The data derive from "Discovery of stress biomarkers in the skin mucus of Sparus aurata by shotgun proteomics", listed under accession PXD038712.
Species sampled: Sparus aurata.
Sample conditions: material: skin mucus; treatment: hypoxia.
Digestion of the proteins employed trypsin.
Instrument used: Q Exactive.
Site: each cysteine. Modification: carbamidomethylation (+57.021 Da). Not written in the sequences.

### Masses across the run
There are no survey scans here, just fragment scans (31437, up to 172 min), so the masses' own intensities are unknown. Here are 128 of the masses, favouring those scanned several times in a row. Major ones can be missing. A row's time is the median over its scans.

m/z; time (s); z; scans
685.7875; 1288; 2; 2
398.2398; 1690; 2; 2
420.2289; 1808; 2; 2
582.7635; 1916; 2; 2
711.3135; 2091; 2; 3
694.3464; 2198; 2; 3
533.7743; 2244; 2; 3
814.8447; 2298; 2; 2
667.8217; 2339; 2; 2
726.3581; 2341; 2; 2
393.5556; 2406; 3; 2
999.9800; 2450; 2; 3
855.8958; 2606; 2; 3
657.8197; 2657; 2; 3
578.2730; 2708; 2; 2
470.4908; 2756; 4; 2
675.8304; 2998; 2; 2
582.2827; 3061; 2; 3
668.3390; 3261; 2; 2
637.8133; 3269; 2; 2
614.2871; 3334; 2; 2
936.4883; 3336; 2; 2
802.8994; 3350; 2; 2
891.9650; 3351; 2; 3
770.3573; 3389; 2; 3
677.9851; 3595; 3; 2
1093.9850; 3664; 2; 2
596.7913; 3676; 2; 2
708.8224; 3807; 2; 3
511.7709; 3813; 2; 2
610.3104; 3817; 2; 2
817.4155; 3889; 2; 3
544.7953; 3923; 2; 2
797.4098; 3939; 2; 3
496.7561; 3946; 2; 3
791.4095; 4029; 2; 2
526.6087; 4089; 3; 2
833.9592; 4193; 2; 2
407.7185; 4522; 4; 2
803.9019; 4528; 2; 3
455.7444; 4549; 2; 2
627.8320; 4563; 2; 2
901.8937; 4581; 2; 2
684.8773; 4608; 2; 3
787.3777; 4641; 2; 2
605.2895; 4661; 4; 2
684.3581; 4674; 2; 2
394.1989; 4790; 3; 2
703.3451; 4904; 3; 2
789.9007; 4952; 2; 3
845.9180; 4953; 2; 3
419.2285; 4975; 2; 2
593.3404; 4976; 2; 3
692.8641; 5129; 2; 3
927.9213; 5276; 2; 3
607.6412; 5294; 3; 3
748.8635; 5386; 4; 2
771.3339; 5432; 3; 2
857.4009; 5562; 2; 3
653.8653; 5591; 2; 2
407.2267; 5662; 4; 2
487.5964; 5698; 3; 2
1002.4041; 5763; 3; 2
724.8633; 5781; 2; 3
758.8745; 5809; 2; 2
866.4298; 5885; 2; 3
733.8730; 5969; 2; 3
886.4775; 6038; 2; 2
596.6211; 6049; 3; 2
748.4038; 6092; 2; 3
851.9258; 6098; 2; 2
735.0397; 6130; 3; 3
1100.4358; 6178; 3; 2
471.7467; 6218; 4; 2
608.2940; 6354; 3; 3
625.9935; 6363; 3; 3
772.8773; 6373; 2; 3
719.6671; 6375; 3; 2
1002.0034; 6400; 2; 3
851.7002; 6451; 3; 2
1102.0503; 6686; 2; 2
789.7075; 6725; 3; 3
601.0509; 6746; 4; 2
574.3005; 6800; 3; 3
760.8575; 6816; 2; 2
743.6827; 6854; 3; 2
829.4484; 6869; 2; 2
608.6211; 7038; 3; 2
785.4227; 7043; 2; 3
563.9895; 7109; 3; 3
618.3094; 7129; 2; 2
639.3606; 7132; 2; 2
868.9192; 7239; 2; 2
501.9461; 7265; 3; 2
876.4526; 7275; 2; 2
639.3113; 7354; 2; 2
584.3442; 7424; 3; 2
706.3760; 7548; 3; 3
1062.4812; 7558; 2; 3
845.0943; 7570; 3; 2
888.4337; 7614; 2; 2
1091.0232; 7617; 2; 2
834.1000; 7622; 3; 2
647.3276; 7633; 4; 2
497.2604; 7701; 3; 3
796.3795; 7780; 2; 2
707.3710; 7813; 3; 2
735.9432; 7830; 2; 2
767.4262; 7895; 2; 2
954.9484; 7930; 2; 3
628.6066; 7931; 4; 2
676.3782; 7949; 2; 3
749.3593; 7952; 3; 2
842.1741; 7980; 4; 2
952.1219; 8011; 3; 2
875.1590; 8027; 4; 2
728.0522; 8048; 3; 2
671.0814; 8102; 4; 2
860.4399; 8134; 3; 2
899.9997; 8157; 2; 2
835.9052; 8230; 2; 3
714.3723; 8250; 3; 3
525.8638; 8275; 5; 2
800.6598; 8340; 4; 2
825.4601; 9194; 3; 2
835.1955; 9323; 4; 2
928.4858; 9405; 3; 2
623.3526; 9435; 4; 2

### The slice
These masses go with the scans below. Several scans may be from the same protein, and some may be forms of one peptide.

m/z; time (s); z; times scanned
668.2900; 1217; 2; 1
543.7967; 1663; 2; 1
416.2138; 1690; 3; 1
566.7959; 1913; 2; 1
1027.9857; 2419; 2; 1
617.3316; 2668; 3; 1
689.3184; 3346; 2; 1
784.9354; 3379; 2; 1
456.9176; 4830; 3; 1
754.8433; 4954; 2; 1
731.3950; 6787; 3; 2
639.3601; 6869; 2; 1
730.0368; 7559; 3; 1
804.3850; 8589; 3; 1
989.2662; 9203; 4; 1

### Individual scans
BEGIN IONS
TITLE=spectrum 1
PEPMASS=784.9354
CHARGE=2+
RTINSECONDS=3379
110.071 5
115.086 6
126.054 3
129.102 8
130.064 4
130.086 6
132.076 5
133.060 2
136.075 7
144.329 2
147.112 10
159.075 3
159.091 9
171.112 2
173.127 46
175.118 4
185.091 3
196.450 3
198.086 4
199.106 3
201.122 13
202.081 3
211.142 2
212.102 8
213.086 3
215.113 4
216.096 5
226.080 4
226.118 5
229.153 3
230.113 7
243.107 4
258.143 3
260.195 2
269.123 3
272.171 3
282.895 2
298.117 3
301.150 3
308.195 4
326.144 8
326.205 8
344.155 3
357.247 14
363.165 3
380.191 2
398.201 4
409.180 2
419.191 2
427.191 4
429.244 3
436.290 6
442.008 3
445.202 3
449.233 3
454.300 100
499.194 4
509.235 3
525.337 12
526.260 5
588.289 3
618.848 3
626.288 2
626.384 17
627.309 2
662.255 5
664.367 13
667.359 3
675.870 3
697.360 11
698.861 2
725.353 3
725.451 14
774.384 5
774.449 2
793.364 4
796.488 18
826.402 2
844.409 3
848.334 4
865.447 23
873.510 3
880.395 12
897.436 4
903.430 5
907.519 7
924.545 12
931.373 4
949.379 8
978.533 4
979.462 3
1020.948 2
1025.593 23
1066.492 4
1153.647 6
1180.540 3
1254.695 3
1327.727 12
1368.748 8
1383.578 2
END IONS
Peak identities: 129.102 [y1-H2O], 130.086 [y1-NH3], 147.112 [y1], 159.075 [int GT], 171.112 [int IG], 173.127 [a2], 198.086 [int GGT-H2O], 201.122 [b2], 211.142 [int PL], 212.102 [int TQ-H2O], 216.096 [int GGT], 230.113 [int TQ], 258.143 [b3], 260.195 [y2], 301.150 [int TQA], 308.195 [int PPL], 344.155 [int GGTQ], 357.247 [y3], 398.201 [b5-H2O], 436.290 [y4-H2O], 454.300 [y4], 525.337 [y5], 526.260 [b6-H2O], 618.848 [y12-H2O++], 626.384 [y6], 627.309 [b7-H2O], 675.870 [y14-H2O++], 725.451 [y7], 796.488 [y8], 826.402 [b9-H2O], 844.409 [b9], 907.519 [y9-NH3], 924.545 [y9], 1025.593 [y10], 1153.647 [y11], 1254.695 [y12], 1368.748 [y14]
Candidates:
1. SIGGTQTQAVTAPPLK: 0.99
Protein: Polymerase (DNA-directed), delta interacting protein 3 (poldip3, A0A671UKT3)

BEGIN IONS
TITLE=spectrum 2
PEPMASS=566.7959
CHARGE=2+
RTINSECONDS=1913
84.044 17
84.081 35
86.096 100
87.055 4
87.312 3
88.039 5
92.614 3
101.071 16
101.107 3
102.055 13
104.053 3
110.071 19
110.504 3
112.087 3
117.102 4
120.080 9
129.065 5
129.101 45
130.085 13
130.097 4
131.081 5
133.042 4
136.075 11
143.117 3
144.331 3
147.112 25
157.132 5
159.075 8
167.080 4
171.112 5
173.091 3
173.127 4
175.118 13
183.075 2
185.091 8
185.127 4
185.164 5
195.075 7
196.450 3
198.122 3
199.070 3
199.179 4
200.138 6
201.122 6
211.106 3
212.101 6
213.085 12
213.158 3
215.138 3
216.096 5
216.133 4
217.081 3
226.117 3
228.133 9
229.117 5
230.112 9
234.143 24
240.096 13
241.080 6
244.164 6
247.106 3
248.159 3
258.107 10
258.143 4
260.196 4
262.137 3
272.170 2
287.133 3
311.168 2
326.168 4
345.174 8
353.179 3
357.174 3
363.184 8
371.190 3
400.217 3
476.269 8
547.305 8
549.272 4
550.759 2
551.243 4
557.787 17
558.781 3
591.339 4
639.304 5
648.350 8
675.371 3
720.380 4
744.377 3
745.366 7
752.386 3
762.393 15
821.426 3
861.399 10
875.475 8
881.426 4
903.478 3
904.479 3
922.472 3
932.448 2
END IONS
Peak identities: 84.044 [Imm-E-H2O], 84.081 [Imm-K-NH3], 86.096 [Imm-L/I], 87.055 [Imm-N], 101.071 [a1], 101.107 [Imm-K], 102.055 [Imm-E], 129.101 [y1-H2O], 130.085 [y1-NH3], 147.112 [y1], 157.132 [int AL-CO], 173.091 [int TA], 185.127 [int AL], 199.070 [int ES-H2O], 200.138 [int IN-CO], 216.096 [int NT], 216.133 [y2-H2O], 217.081 [int ES], 228.133 [int IN], 230.112 [a2], 234.143 [y2], 240.096 [b2-H2O], 241.080 [b2-NH3], 258.107 [b2], 287.133 [int NTA], 345.174 [y3-H2O], 353.179 [b3-H2O], 357.174 [int EIN], 363.184 [y3], 371.190 [b3], 400.217 [int INTA], 476.269 [y4], 547.305 [y5], 557.787 [prec-H2O++], 639.304 [b6-H2O], 648.350 [y6], 744.377 [y7-H2O], 745.366 [y7-NH3], 752.386 [b7-H2O], 762.393 [y7], 875.475 [y8], 881.426 [b8-H2O]
Candidates:
1. QEINTALESK: 0.99
Protein: Rho-associated protein kinase (ROCK1, A0A671XTD3)

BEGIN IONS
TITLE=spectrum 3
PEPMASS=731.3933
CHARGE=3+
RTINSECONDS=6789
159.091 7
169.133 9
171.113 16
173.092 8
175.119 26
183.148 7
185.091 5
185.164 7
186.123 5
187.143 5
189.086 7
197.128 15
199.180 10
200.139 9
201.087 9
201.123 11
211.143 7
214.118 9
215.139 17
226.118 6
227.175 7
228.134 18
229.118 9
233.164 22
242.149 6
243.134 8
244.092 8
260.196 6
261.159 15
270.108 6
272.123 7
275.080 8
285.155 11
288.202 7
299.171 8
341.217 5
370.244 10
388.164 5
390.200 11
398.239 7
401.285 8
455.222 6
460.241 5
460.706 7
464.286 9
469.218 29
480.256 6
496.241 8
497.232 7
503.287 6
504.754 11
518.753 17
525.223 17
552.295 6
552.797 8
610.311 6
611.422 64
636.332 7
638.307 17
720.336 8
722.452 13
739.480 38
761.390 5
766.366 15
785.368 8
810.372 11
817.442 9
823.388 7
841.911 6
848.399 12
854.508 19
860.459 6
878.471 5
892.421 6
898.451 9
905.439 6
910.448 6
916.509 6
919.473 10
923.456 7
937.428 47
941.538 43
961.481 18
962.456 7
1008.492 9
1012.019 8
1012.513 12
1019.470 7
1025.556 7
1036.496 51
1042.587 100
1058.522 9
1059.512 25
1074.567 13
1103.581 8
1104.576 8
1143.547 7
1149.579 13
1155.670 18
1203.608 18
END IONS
Peak identities: 175.119 [y1], 183.148 [int PI-CO], 186.123 [int NV-CO], 187.143 [int IT-CO], 189.086 [int TS], 197.128 [int IT-H2O], 199.180 [int IL-CO], 200.139 [int NL-CO], 211.143 [int PI], 214.118 [int NV], 215.139 [int IT], 226.118 [int QP], 227.175 [int IL], 228.134 [int NL], 242.149 [int IQ], 244.092 [int DQ], 275.080 [b2], 288.202 [y2], 299.171 [int IQG], 370.244 [y6++], 388.164 [b3], 401.285 [y3], 460.706 [b8-NH3++], 469.218 [b8++], 518.753 [b9++], 525.223 [b4], 610.311 [a5], 611.422 [y5], 638.307 [b5], 722.452 [y6-NH3], 739.480 [y6], 766.366 [b6], 823.388 [b7], 854.508 [y7], 937.428 [b8], 941.538 [y8], 1019.470 [b9-NH3], 1025.556 [y9-NH3], 1036.496 [b9], 1042.587 [y9], 1149.579 [b10], 1155.670 [y10]
Candidates:
1. CNLHIQGNVITSDQPILLR as its M+1 isotope: 0.99
Protein: Polymerase (DNA-directed), delta interacting protein 3 (poldip3, A0A671UKT3)

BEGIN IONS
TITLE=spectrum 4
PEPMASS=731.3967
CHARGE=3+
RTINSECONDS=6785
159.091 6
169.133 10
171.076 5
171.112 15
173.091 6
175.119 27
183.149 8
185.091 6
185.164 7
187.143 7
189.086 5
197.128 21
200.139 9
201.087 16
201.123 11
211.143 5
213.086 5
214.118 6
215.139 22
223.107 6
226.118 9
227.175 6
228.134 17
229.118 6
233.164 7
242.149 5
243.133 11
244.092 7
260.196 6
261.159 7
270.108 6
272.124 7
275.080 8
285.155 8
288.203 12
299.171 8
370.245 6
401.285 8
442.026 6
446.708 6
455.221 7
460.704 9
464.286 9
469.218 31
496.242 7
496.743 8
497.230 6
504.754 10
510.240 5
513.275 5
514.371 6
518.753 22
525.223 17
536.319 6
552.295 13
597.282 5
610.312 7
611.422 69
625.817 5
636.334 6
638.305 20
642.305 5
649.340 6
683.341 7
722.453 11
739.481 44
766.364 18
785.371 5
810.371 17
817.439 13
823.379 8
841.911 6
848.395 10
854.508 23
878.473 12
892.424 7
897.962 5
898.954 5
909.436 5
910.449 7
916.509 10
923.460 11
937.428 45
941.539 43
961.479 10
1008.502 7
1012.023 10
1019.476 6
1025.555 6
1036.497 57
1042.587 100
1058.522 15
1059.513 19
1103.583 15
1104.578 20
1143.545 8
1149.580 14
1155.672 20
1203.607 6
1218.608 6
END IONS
Peak identities: 171.076 [int TS-H2O], 175.119 [y1], 183.149 [int PI-CO], 187.143 [int IT-CO], 189.086 [int TS], 197.128 [int IT-H2O], 200.139 [int NL-CO], 211.143 [int PI], 214.118 [int NV], 215.139 [int IT], 226.118 [int QP], 227.175 [int IL], 228.134 [int NL], 242.149 [int IQ], 244.092 [int DQ], 275.080 [b2], 288.203 [y2], 299.171 [int IQG], 370.245 [y6++], 401.285 [y3], 460.704 [b8-NH3++], 469.218 [b8++], 497.230 [a4], 510.240 [b9-NH3++], 514.371 [y4], 518.753 [b9++], 525.223 [b4], 610.312 [a5], 611.422 [y5], 625.817 [b11++], 638.305 [b5], 722.453 [y6-NH3], 739.481 [y6], 766.364 [b6], 823.379 [b7], 854.508 [y7], 909.436 [a8], 937.428 [b8], 941.539 [y8], 1008.502 [a9], 1019.476 [b9-NH3], 1025.555 [y9-NH3], 1036.497 [b9], 1042.587 [y9], 1149.580 [b10], 1155.672 [y10]
Candidates:
1. CNLHIQGNVITSDQPILLR as its M+1 isotope: 0.99
Protein: Polymerase (DNA-directed), delta interacting protein 3 (poldip3, A0A671UKT3)

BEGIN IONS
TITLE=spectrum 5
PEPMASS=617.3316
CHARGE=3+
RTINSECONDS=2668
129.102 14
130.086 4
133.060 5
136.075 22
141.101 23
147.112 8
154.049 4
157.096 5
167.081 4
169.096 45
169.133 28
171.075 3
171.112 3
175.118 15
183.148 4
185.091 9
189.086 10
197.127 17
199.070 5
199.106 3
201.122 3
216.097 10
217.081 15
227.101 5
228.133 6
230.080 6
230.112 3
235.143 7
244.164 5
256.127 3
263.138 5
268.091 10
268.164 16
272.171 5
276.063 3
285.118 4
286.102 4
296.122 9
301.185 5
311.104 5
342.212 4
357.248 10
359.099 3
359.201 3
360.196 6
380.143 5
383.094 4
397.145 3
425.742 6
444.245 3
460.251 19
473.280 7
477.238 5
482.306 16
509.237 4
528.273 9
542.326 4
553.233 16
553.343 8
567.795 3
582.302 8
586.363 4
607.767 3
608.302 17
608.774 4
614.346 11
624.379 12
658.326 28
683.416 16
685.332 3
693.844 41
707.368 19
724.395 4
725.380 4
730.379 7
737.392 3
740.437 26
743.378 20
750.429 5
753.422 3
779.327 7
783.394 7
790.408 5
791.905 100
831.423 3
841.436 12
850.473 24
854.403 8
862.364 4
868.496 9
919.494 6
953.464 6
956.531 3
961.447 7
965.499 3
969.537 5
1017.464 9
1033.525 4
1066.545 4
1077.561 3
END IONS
Peak identities: 141.101 [a2], 169.096 [b2], 175.118 [y1], 268.164 [b3], 360.196 [y3], 528.273 [y15+++], 658.326 [y12++], 685.332 [y13-NH3++], 693.844 [y13++], 743.378 [y14++], 783.394 [y15-NH3++], 791.905 [y15++], 841.436 [y16++], 961.447 [y9], 969.537 [b10-NH3]
Candidates:
1. APVPVAPTRPNTSMAANR: 0.90
Protein: Polymerase (DNA-directed), delta interacting protein 3 (poldip3, A0A671UKT3)
Further peaks fit a co-eluting peptide: VGHGSDPETTQGPLINAR (3+, m/z 616.98): 157.096 [b2], 473.280 [y4], 553.233 [b6], 586.363 [y5], 683.416 [y6], 740.437 [y7], 779.327 [b8], 868.496 [y8]

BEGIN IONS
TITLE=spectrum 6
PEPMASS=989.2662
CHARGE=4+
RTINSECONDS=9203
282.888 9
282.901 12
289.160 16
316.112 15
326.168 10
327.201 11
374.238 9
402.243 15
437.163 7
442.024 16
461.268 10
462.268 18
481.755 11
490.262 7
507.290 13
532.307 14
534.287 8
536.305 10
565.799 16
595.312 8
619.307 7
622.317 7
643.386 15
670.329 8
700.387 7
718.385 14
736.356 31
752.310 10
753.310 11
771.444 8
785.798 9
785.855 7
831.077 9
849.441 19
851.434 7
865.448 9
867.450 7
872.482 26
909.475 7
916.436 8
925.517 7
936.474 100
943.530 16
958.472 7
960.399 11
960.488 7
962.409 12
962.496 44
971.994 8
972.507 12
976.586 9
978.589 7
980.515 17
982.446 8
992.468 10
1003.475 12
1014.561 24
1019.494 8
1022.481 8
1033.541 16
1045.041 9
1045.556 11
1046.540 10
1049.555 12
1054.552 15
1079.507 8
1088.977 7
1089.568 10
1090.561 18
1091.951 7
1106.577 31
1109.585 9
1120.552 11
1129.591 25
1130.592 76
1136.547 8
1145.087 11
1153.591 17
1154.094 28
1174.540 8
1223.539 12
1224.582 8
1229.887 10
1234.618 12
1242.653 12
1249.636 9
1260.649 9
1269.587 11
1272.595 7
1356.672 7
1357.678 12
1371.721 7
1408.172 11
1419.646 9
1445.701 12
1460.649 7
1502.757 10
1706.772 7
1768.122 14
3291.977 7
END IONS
Peak identities: 289.160 [y2], 402.243 [y3], 643.386 [y5], 771.444 [y6], 851.434 [b15-NH3++], 872.482 [y7], 909.475 [b16++], 925.517 [y8-H2O], 936.474 [b17-NH3++], 943.530 [y8], 971.994 [b18-NH3++], 980.515 [b18++], 1014.561 [y9], 1045.041 [b19-H2O++], 1054.552 [b10-NH3], 1089.568 [b20++], 1129.591 [y10], 1145.087 [b21-NH3++], 1153.591 [b21++], 1154.094 [b21++ M+1], 1260.649 [b35+++], 1356.672 [b25++]
Candidates:
1. QVAGTMKLELAQYREVAAFAQFGSDLDAATQQLLNR: 0.90
Protein: ATP synthase subunit alpha (ATP5F1A, A0A671TPX6)
Further peaks fit a co-eluting peptide: YVASLLGGAVTEVEEGEEPAPFWASLGGK (3+, m/z 988.49): 374.238 [y4], 461.268 [y5], 532.307 [y6], 534.287 [b5], 718.385 [y7], 865.448 [y8], 1033.541 [y10], 1130.592 [y11], 1445.701 [y14]

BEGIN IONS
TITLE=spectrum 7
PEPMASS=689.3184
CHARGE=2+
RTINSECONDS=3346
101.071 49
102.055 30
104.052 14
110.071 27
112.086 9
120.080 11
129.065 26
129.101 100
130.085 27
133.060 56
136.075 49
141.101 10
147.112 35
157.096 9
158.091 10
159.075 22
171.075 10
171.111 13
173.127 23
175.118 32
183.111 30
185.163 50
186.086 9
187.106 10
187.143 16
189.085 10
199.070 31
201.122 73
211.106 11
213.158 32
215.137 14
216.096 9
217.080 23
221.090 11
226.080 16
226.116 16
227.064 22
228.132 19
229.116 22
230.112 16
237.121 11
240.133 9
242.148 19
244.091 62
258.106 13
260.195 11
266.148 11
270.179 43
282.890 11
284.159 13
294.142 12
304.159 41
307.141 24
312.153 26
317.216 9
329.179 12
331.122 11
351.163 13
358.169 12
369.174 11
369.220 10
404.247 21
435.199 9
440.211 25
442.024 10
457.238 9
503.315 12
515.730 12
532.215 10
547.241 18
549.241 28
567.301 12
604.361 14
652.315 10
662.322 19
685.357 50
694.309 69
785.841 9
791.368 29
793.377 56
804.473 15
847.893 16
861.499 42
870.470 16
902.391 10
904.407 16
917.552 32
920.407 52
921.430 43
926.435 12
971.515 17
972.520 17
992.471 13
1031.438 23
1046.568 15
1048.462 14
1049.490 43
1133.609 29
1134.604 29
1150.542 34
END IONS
Peak identities: 101.071 [Imm-Q], 102.055 [a1], 129.101 [y1-H2O], 130.085 [y1-NH3], 147.112 [y1], 189.085 [a2], 199.070 [b2-H2O], 217.080 [b2], 307.141 [y2], 312.153 [b3-H2O], 435.199 [y3], 440.211 [b4-H2O], 515.730 [y8-H2O++], 532.215 [y4-NH3], 549.241 [y4], 662.322 [y5], 791.368 [y6], 902.391 [y7-H2O], 920.407 [y7], 1031.438 [y8-NH3], 1048.462 [y8]
Candidates:
1. ESLQEELNQCK: 0.99
Protein: Utrophin (utrn, A0A671WSR7)

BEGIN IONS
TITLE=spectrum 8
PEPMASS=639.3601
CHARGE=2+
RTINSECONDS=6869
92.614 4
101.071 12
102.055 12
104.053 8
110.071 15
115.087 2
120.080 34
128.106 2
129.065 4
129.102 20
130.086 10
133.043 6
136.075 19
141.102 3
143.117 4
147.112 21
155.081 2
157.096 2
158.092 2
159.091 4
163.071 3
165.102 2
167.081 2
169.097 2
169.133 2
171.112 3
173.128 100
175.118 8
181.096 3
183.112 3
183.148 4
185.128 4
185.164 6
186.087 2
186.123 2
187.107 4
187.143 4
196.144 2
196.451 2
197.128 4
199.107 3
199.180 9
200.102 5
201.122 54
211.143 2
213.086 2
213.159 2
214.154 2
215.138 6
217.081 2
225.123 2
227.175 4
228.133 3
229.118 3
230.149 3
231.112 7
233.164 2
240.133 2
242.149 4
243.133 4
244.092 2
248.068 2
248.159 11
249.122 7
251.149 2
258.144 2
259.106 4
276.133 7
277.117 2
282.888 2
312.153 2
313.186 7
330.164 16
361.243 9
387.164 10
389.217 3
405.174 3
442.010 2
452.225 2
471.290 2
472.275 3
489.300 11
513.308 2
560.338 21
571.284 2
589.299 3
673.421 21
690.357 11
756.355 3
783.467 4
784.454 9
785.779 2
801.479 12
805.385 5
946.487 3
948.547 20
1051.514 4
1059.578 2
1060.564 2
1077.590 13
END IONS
Peak identities: 101.071 [Imm-Q], 102.055 [Imm-E], 120.080 [Imm-F], 129.102 [y1-H2O], 130.086 [y1-NH3], 147.112 [y1], 173.128 [a2], 183.112 [b2-H2O], 185.128 [int LA], 187.143 [int LT-CO], 197.128 [int LT-H2O], 200.102 [int AQ], 201.122 [b2], 214.154 [int QL-CO], 215.138 [int LT], 225.123 [int LE-H2O], 230.149 [y2-H2O], 242.149 [int QL], 243.133 [int LE], 248.159 [y2], 249.122 [int EF-CO], 259.106 [int EF-H2O], 276.133 [int FQ], 277.117 [int EF], 312.153 [b3-H2O], 313.186 [int QLA], 330.164 [b3], 361.243 [y3], 387.164 [int EFQ-H2O], 389.217 [int FQL], 405.174 [int EFQ], 471.290 [y4-H2O], 472.275 [y4-NH3], 489.300 [y4], 560.338 [y5], 673.421 [y6], 783.467 [y7-H2O], 784.454 [y7-NH3], 801.479 [y7], 948.547 [y8], 1059.578 [y9-H2O], 1060.564 [y9-NH3], 1077.590 [y9]
Candidates:
1. SLEFQLAQLTK: 0.99
Protein: Rho-associated protein kinase (ROCK1, A0A671XTD3)

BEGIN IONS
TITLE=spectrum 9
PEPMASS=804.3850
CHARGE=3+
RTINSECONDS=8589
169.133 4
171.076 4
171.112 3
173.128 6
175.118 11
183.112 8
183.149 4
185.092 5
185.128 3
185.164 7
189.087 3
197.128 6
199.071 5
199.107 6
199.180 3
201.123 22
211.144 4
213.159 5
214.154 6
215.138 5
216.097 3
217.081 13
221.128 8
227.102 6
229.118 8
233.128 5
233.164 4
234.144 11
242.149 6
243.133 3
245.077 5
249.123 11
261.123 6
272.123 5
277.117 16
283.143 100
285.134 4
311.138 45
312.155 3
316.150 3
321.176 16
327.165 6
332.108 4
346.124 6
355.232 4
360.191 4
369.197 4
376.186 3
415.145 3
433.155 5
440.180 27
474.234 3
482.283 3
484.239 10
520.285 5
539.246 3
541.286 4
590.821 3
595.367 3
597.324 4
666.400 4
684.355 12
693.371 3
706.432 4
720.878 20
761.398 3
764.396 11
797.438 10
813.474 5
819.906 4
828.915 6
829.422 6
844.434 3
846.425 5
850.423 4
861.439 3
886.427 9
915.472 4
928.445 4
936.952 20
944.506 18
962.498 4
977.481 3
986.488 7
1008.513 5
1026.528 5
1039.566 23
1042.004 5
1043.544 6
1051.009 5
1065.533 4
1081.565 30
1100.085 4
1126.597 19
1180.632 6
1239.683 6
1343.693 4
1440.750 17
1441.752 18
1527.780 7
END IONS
Peak identities: 173.128 [int VT-CO], 183.112 [int VT-H2O], 185.092 [int SP], 189.087 [int TD-CO], 199.071 [int TD-H2O], 201.123 [int VT], 217.081 [int TD], 229.118 [int EV], 233.128 [int PY-CO], 234.144 [y2], 245.077 [int DE], 249.123 [int FE-CO], 261.123 [int PY], 277.117 [int FE], 283.143 [a2], 285.134 [int HF], 311.138 [b2], 316.150 [int VTD], 321.176 [y3], 332.108 [int DES], 346.124 [int TDE], 360.191 [int PYV], 376.186 [int FEV], 433.155 [int TDES], 440.180 [b3], 484.239 [y4], 539.246 [b4], 541.286 [y9++], 590.821 [y10++], 597.324 [y5], 684.355 [y6], 720.878 [y12++], 764.396 [y13++], 797.438 [y7], 819.906 [y14-H2O++], 828.915 [y14++], 829.422 [y14++ M+1], 886.427 [y15++], 928.445 [y16-NH3++], 936.952 [y16++], 944.506 [y8], 977.481 [y17-H2O++], 986.488 [y17++], 1042.004 [y18-H2O++], 1051.009 [y18++], 1081.565 [y9], 1180.632 [y10], 1343.693 [y11], 1440.750 [y12], 1441.752 [y12 M+1], 1527.780 [y13]
Candidates:
1. YFEVTDESPYVHFLSLYSSK: 0.99
Protein: Coronin (CORO1B, A0A671W8P9)

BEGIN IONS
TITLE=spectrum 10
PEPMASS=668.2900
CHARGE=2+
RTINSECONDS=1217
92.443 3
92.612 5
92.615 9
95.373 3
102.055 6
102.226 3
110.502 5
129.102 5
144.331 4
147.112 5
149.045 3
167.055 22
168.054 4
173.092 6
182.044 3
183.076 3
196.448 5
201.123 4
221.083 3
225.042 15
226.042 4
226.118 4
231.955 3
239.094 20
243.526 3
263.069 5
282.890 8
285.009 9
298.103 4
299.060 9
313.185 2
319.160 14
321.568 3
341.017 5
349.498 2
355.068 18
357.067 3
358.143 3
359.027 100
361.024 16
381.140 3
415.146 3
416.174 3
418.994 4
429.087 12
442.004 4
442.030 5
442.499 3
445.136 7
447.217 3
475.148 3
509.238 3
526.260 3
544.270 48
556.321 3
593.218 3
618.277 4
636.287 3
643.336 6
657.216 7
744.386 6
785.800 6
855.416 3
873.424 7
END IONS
Peak identities: 102.055 [a1], 129.102 [y1-H2O], 147.112 [y1], 173.092 [a2], 183.076 [b2-H2O], 298.103 [b3-H2O], 319.160 [y3], 445.136 [b4-H2O], 447.217 [y4], 526.260 [y5-H2O], 544.270 [y5], 636.287 [prec-CH4SO++], 643.336 [y6], 744.386 [y7], 855.416 [y8-H2O], 873.424 [y8]
Candidates:
1. EADM[+15.9949]ETVPQGDK: 0.99
Protein: Rho-associated protein kinase (ROCK1, A0A671XTD3)

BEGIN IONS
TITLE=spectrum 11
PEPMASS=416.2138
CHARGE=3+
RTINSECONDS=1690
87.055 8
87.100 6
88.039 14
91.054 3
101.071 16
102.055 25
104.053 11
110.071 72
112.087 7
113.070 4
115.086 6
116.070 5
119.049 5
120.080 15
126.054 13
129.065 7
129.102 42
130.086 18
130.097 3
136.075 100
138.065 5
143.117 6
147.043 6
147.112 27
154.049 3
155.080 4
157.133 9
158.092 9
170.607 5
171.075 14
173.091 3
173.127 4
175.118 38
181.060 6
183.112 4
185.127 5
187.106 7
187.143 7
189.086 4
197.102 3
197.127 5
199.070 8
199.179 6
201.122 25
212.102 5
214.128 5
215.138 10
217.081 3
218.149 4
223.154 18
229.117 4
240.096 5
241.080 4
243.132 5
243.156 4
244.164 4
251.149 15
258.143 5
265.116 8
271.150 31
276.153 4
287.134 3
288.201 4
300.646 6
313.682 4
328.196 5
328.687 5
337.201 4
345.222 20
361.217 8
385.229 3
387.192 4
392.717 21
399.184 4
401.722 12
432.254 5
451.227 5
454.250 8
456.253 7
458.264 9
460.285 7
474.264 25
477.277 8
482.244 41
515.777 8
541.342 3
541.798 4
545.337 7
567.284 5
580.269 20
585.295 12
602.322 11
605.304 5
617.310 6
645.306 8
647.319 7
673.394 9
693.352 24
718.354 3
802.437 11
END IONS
Peak identities: 88.039 [Imm-D], 101.071 [Imm-Q], 102.055 [a1], 112.087 [Imm-R-NH3], 129.102 [y1-H2O], 130.086 [y1-NH3], 147.112 [y1], 189.086 [a2], 199.070 [b2-H2O], 217.081 [b2], 258.143 [y2-H2O], 276.153 [y2], 328.196 [y5-H2O++], 328.687 [y5-NH3++], 337.201 [y5++], 392.717 [y6-H2O++], 401.722 [y6++], 432.254 [y3], 458.264 [y7++], 515.777 [y8++], 545.337 [y4], 673.394 [y5], 802.437 [y6]
Candidates:
1. ESDIEQLREK: 0.99
Protein: Rho-associated protein kinase (ROCK1, A0A671XTD3)

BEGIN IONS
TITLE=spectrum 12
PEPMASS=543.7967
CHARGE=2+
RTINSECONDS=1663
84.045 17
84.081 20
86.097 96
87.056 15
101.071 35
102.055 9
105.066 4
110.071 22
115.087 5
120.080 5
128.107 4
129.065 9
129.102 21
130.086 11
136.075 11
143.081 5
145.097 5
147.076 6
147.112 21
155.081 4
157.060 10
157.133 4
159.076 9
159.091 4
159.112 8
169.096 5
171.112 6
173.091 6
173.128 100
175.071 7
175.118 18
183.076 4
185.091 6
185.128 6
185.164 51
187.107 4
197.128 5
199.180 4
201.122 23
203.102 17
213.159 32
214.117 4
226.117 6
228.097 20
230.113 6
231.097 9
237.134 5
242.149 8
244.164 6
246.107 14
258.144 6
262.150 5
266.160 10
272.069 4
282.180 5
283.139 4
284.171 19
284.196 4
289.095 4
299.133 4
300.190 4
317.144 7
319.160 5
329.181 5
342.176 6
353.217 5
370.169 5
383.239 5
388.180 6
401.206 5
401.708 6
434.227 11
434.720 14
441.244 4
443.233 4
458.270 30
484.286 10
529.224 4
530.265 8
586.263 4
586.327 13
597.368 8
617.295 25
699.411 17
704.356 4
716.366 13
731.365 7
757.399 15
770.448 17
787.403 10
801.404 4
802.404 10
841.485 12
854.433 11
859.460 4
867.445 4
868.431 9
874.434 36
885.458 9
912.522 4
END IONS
Peak identities: 84.045 [Imm-Q-NH3], 86.097 [Imm-L/I], 101.071 [Imm-Q], 147.076 [a2], 157.060 [b2-H2O], 175.071 [b2], 175.118 [y1], 214.117 [int AAA], 228.097 [b3-H2O], 230.113 [int SAA], 246.107 [b3], 262.150 [y2], 299.133 [b4-H2O], 317.144 [b4], 370.169 [b5-H2O], 388.180 [b5], 441.244 [y4-NH3], 458.270 [y4], 586.327 [y5], 699.411 [y6], 770.448 [y7], 841.485 [y8], 912.522 [y9]
Candidates:
1. SSAAALQPVSR: 0.99
Protein: Polymerase (DNA-directed), delta interacting protein 3 (poldip3, A0A671UKT3)

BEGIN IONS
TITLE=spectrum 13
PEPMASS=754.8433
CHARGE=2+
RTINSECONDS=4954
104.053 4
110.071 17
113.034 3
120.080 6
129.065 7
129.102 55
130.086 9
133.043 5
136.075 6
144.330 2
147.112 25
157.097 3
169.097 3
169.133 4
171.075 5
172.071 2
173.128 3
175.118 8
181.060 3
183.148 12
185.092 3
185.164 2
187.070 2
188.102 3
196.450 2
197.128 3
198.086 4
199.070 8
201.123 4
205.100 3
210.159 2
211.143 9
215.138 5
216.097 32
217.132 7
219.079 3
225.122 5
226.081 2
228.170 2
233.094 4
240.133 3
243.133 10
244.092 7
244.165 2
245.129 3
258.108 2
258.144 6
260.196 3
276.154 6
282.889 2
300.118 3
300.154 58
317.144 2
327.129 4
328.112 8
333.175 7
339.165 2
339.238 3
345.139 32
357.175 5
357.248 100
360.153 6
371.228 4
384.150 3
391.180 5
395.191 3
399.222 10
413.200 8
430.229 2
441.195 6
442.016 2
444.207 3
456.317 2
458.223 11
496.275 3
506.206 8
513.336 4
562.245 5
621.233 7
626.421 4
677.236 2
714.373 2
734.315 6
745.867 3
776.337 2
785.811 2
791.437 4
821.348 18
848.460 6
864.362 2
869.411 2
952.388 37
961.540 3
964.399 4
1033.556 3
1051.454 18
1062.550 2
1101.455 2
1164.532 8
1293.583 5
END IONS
Peak identities: 104.053 [Imm-M], 129.102 [y1-H2O], 130.086 [y1-NH3], 147.112 [y1], 188.102 [a2], 198.086 [b2-H2O], 199.070 [b2-NH3], 216.097 [b2], 258.144 [y2-H2O], 276.154 [y2], 317.144 [a3], 327.129 [b3-H2O], 328.112 [b3-NH3], 339.165 [int NEL-H2O], 345.139 [b3], 357.175 [int NEL], 391.180 [y3], 430.229 [a4], 441.195 [b4-NH3], 458.223 [b4], 506.206 [y4], 621.233 [y5], 734.315 [y6], 821.348 [y7], 952.388 [y8], 1051.454 [y9], 1164.532 [y10], 1293.583 [y11]
Candidates:
1. TNELVMSLDDDEK: 0.99
Protein: Uncharacterized protein (c9h2orf76, A0A671TSN6)
Further peaks fit a co-eluting peptide: KVPFDASTLHQSDAM[+15.9949]AAQHGMVDGGDGEK (4+, m/z 754.60): 228.170 [b2], 333.175 [y3], 562.245 [y6], 776.337 [y8], 964.399 [y10], 1101.455 [y11]

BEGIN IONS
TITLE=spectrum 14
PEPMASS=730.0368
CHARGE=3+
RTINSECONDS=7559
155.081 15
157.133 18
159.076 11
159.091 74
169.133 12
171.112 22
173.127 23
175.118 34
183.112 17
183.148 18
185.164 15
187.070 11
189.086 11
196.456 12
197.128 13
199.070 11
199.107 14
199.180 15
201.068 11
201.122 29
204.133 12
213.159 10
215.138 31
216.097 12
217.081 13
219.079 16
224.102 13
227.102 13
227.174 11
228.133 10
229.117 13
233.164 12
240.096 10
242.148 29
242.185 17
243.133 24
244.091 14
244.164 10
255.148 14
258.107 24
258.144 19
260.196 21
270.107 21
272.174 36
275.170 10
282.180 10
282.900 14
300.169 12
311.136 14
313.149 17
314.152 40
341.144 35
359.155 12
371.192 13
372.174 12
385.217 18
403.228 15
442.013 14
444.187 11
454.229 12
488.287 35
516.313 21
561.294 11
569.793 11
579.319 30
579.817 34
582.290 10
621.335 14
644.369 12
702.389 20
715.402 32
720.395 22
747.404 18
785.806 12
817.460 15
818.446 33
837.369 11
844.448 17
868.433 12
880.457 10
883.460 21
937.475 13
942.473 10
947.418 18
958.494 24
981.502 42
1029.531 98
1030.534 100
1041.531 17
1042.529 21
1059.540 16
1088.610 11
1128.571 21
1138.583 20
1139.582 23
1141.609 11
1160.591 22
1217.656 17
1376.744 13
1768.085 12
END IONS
Peak identities: 159.091 [Imm-W], 189.086 [a2], 199.070 [b2-H2O], 217.081 [b2], 258.144 [y2-NH3], 270.107 [b3-H2O], 275.170 [y2], 341.144 [b4-H2O], 359.155 [b4], 371.192 [int LQE], 385.217 [y3-H2O], 403.228 [y3], 444.187 [int QEW], 454.229 [b5-H2O], 516.313 [y4], 582.290 [b6-H2O], 644.369 [y5], 715.402 [y6], 844.448 [y7], 942.473 [y16-NH3++], 958.494 [y8], 1041.531 [y9-H2O], 1042.529 [y9-H2O M+1], 1059.540 [y9], 1160.591 [y10]
Candidates:
1. ESAALQEWLTTNEAQLQQK: 0.99
Protein: Utrophin (utrn, A0A671WSR7)

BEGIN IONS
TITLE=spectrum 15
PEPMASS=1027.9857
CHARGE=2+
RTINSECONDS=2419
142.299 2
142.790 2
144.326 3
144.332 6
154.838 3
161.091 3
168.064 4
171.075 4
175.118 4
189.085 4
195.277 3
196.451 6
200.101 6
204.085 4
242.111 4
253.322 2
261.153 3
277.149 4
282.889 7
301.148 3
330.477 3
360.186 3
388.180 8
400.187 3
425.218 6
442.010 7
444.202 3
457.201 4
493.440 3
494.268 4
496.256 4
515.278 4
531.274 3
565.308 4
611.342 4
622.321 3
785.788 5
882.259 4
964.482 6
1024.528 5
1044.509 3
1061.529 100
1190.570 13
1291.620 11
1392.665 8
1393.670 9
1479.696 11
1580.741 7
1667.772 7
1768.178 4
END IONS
Peak identities: 161.091 [a2], 171.075 [b2-H2O], 175.118 [y1], 189.085 [b2], 200.101 [int AQ], 242.111 [b3-H2O], 301.148 [int TAQ], 360.186 [a4], 388.180 [b4], 457.201 [b5-H2O], 494.268 [y4], 531.274 [y10++], 565.308 [y5], 964.482 [y9], 1044.509 [y10-NH3], 1061.529 [y10], 1190.570 [y11], 1291.620 [y12], 1392.665 [y13], 1393.670 [y13 M+1], 1479.696 [y14], 1580.741 [y15], 1667.772 [y16]
Candidates:
1. STAQSTSTTEPPSSQATAFR: 0.99
Protein: Polymerase (DNA-directed), delta interacting protein 3 (poldip3, A0A671UKT3)

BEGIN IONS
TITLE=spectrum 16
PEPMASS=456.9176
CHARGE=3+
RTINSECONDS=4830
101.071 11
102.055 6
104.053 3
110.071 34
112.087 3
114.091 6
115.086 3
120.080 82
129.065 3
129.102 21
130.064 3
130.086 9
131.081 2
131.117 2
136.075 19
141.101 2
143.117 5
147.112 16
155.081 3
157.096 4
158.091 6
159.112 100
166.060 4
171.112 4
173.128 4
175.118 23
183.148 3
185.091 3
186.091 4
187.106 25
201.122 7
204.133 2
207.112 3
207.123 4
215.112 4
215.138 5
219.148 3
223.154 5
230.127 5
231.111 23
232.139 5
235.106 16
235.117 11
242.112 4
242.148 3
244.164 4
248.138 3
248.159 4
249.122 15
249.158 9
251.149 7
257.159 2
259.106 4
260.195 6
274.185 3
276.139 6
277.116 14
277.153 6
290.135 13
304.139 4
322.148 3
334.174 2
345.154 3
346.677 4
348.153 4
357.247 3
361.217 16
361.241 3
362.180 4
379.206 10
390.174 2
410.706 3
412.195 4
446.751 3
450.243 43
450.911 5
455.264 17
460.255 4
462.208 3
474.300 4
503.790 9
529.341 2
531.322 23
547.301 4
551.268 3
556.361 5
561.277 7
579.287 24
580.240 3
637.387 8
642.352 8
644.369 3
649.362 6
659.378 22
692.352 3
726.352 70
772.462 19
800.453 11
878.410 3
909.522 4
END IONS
Peak identities: 101.071 [a1], 110.071 [Imm-H], 112.087 [Imm-R-NH3], 120.080 [Imm-F], 158.091 [y1-NH3], 175.118 [y1], 248.138 [a2], 257.159 [y2-NH3], 259.106 [b2-NH3], 274.185 [y2], 290.135 [b5-H2O++], 304.139 [int SPH-H2O], 322.148 [int SPH], 345.154 [b3-H2O], 346.677 [b6-H2O++], 361.217 [y3], 410.706 [b7-H2O++], 446.751 [y8-NH3++], 450.911 [prec-H2O+++], 455.264 [y8++], 474.300 [y4], 503.790 [y9++], 531.322 [y5], 547.301 [y10++], 642.352 [y6-NH3], 659.378 [y6], 692.352 [b6-H2O], 772.462 [y7], 878.410 [b8-NH3], 909.522 [y8]
Candidates:
1. QFSPHLQGLSVR: 0.99
Protein: Polymerase (DNA-directed), delta interacting protein 3 (poldip3, A0A671UKT3)
Further peaks fit a co-eluting peptide: SVFEAFGR (2+, m/z 456.73): 187.106 [b2], 232.139 [y2], 334.174 [b3], 379.206 [y3], 450.243 [y4], 579.287 [y5], 726.352 [y6]

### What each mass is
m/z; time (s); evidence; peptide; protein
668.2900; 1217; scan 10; EADM[+15.9949]ETVPQGDK; ROCK1
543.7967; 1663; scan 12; SSAAALQPVSR; poldip3
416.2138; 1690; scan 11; ESDIEQLREK; ROCK1
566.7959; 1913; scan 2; QEINTALESK; ROCK1
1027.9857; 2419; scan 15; STAQSTSTTEPPSSQATAFR; poldip3
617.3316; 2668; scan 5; APVPVAPTRPNTSMAANR; poldip3
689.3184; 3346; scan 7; ESLQEELNQCK; utrn
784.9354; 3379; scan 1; SIGGTQTQAVTAPPLK; poldip3
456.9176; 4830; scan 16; QFSPHLQGLSVR; poldip3
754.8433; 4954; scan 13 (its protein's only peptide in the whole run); TNELVMSLDDDEK; c9h2orf76 (rests on one peptide)
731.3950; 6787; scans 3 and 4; CNLHIQGNVITSDQPILLR as its M+1 isotope; poldip3
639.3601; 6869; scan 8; SLEFQLAQLTK; ROCK1
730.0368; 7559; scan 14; ESAALQEWLTTNEAQLQQK; utrn
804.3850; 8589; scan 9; YFEVTDESPYVHFLSLYSSK; CORO1B
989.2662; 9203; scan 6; QVAGTMKLELAQYREVAAFAQFGSDLDAATQQLLNR; ATP5F1A

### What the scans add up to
- Scans 1, 3, 4, 5, 12, 15 and 16: 6 peptides of Polymerase (DNA-directed), delta interacting protein 3 (poldip3, A0A671UKT3). These scans cover residues 126-137, 162-177, 263-291, 372-390 and 438-457 of its 460 residues.
- Scans 2, 8, 10 and 11: 4 peptides of Rho-associated protein kinase (ROCK1, A0A671XTD3). These scans cover residues 814-823, 825-835, 1093-1102 and 1220-1231 of its 1381 residues.
- Scans 7 and 14: 2 peptides of Utrophin (utrn, A0A671WSR7). These scans cover residues 733-743 and 1235-1253 of its 3006 residues.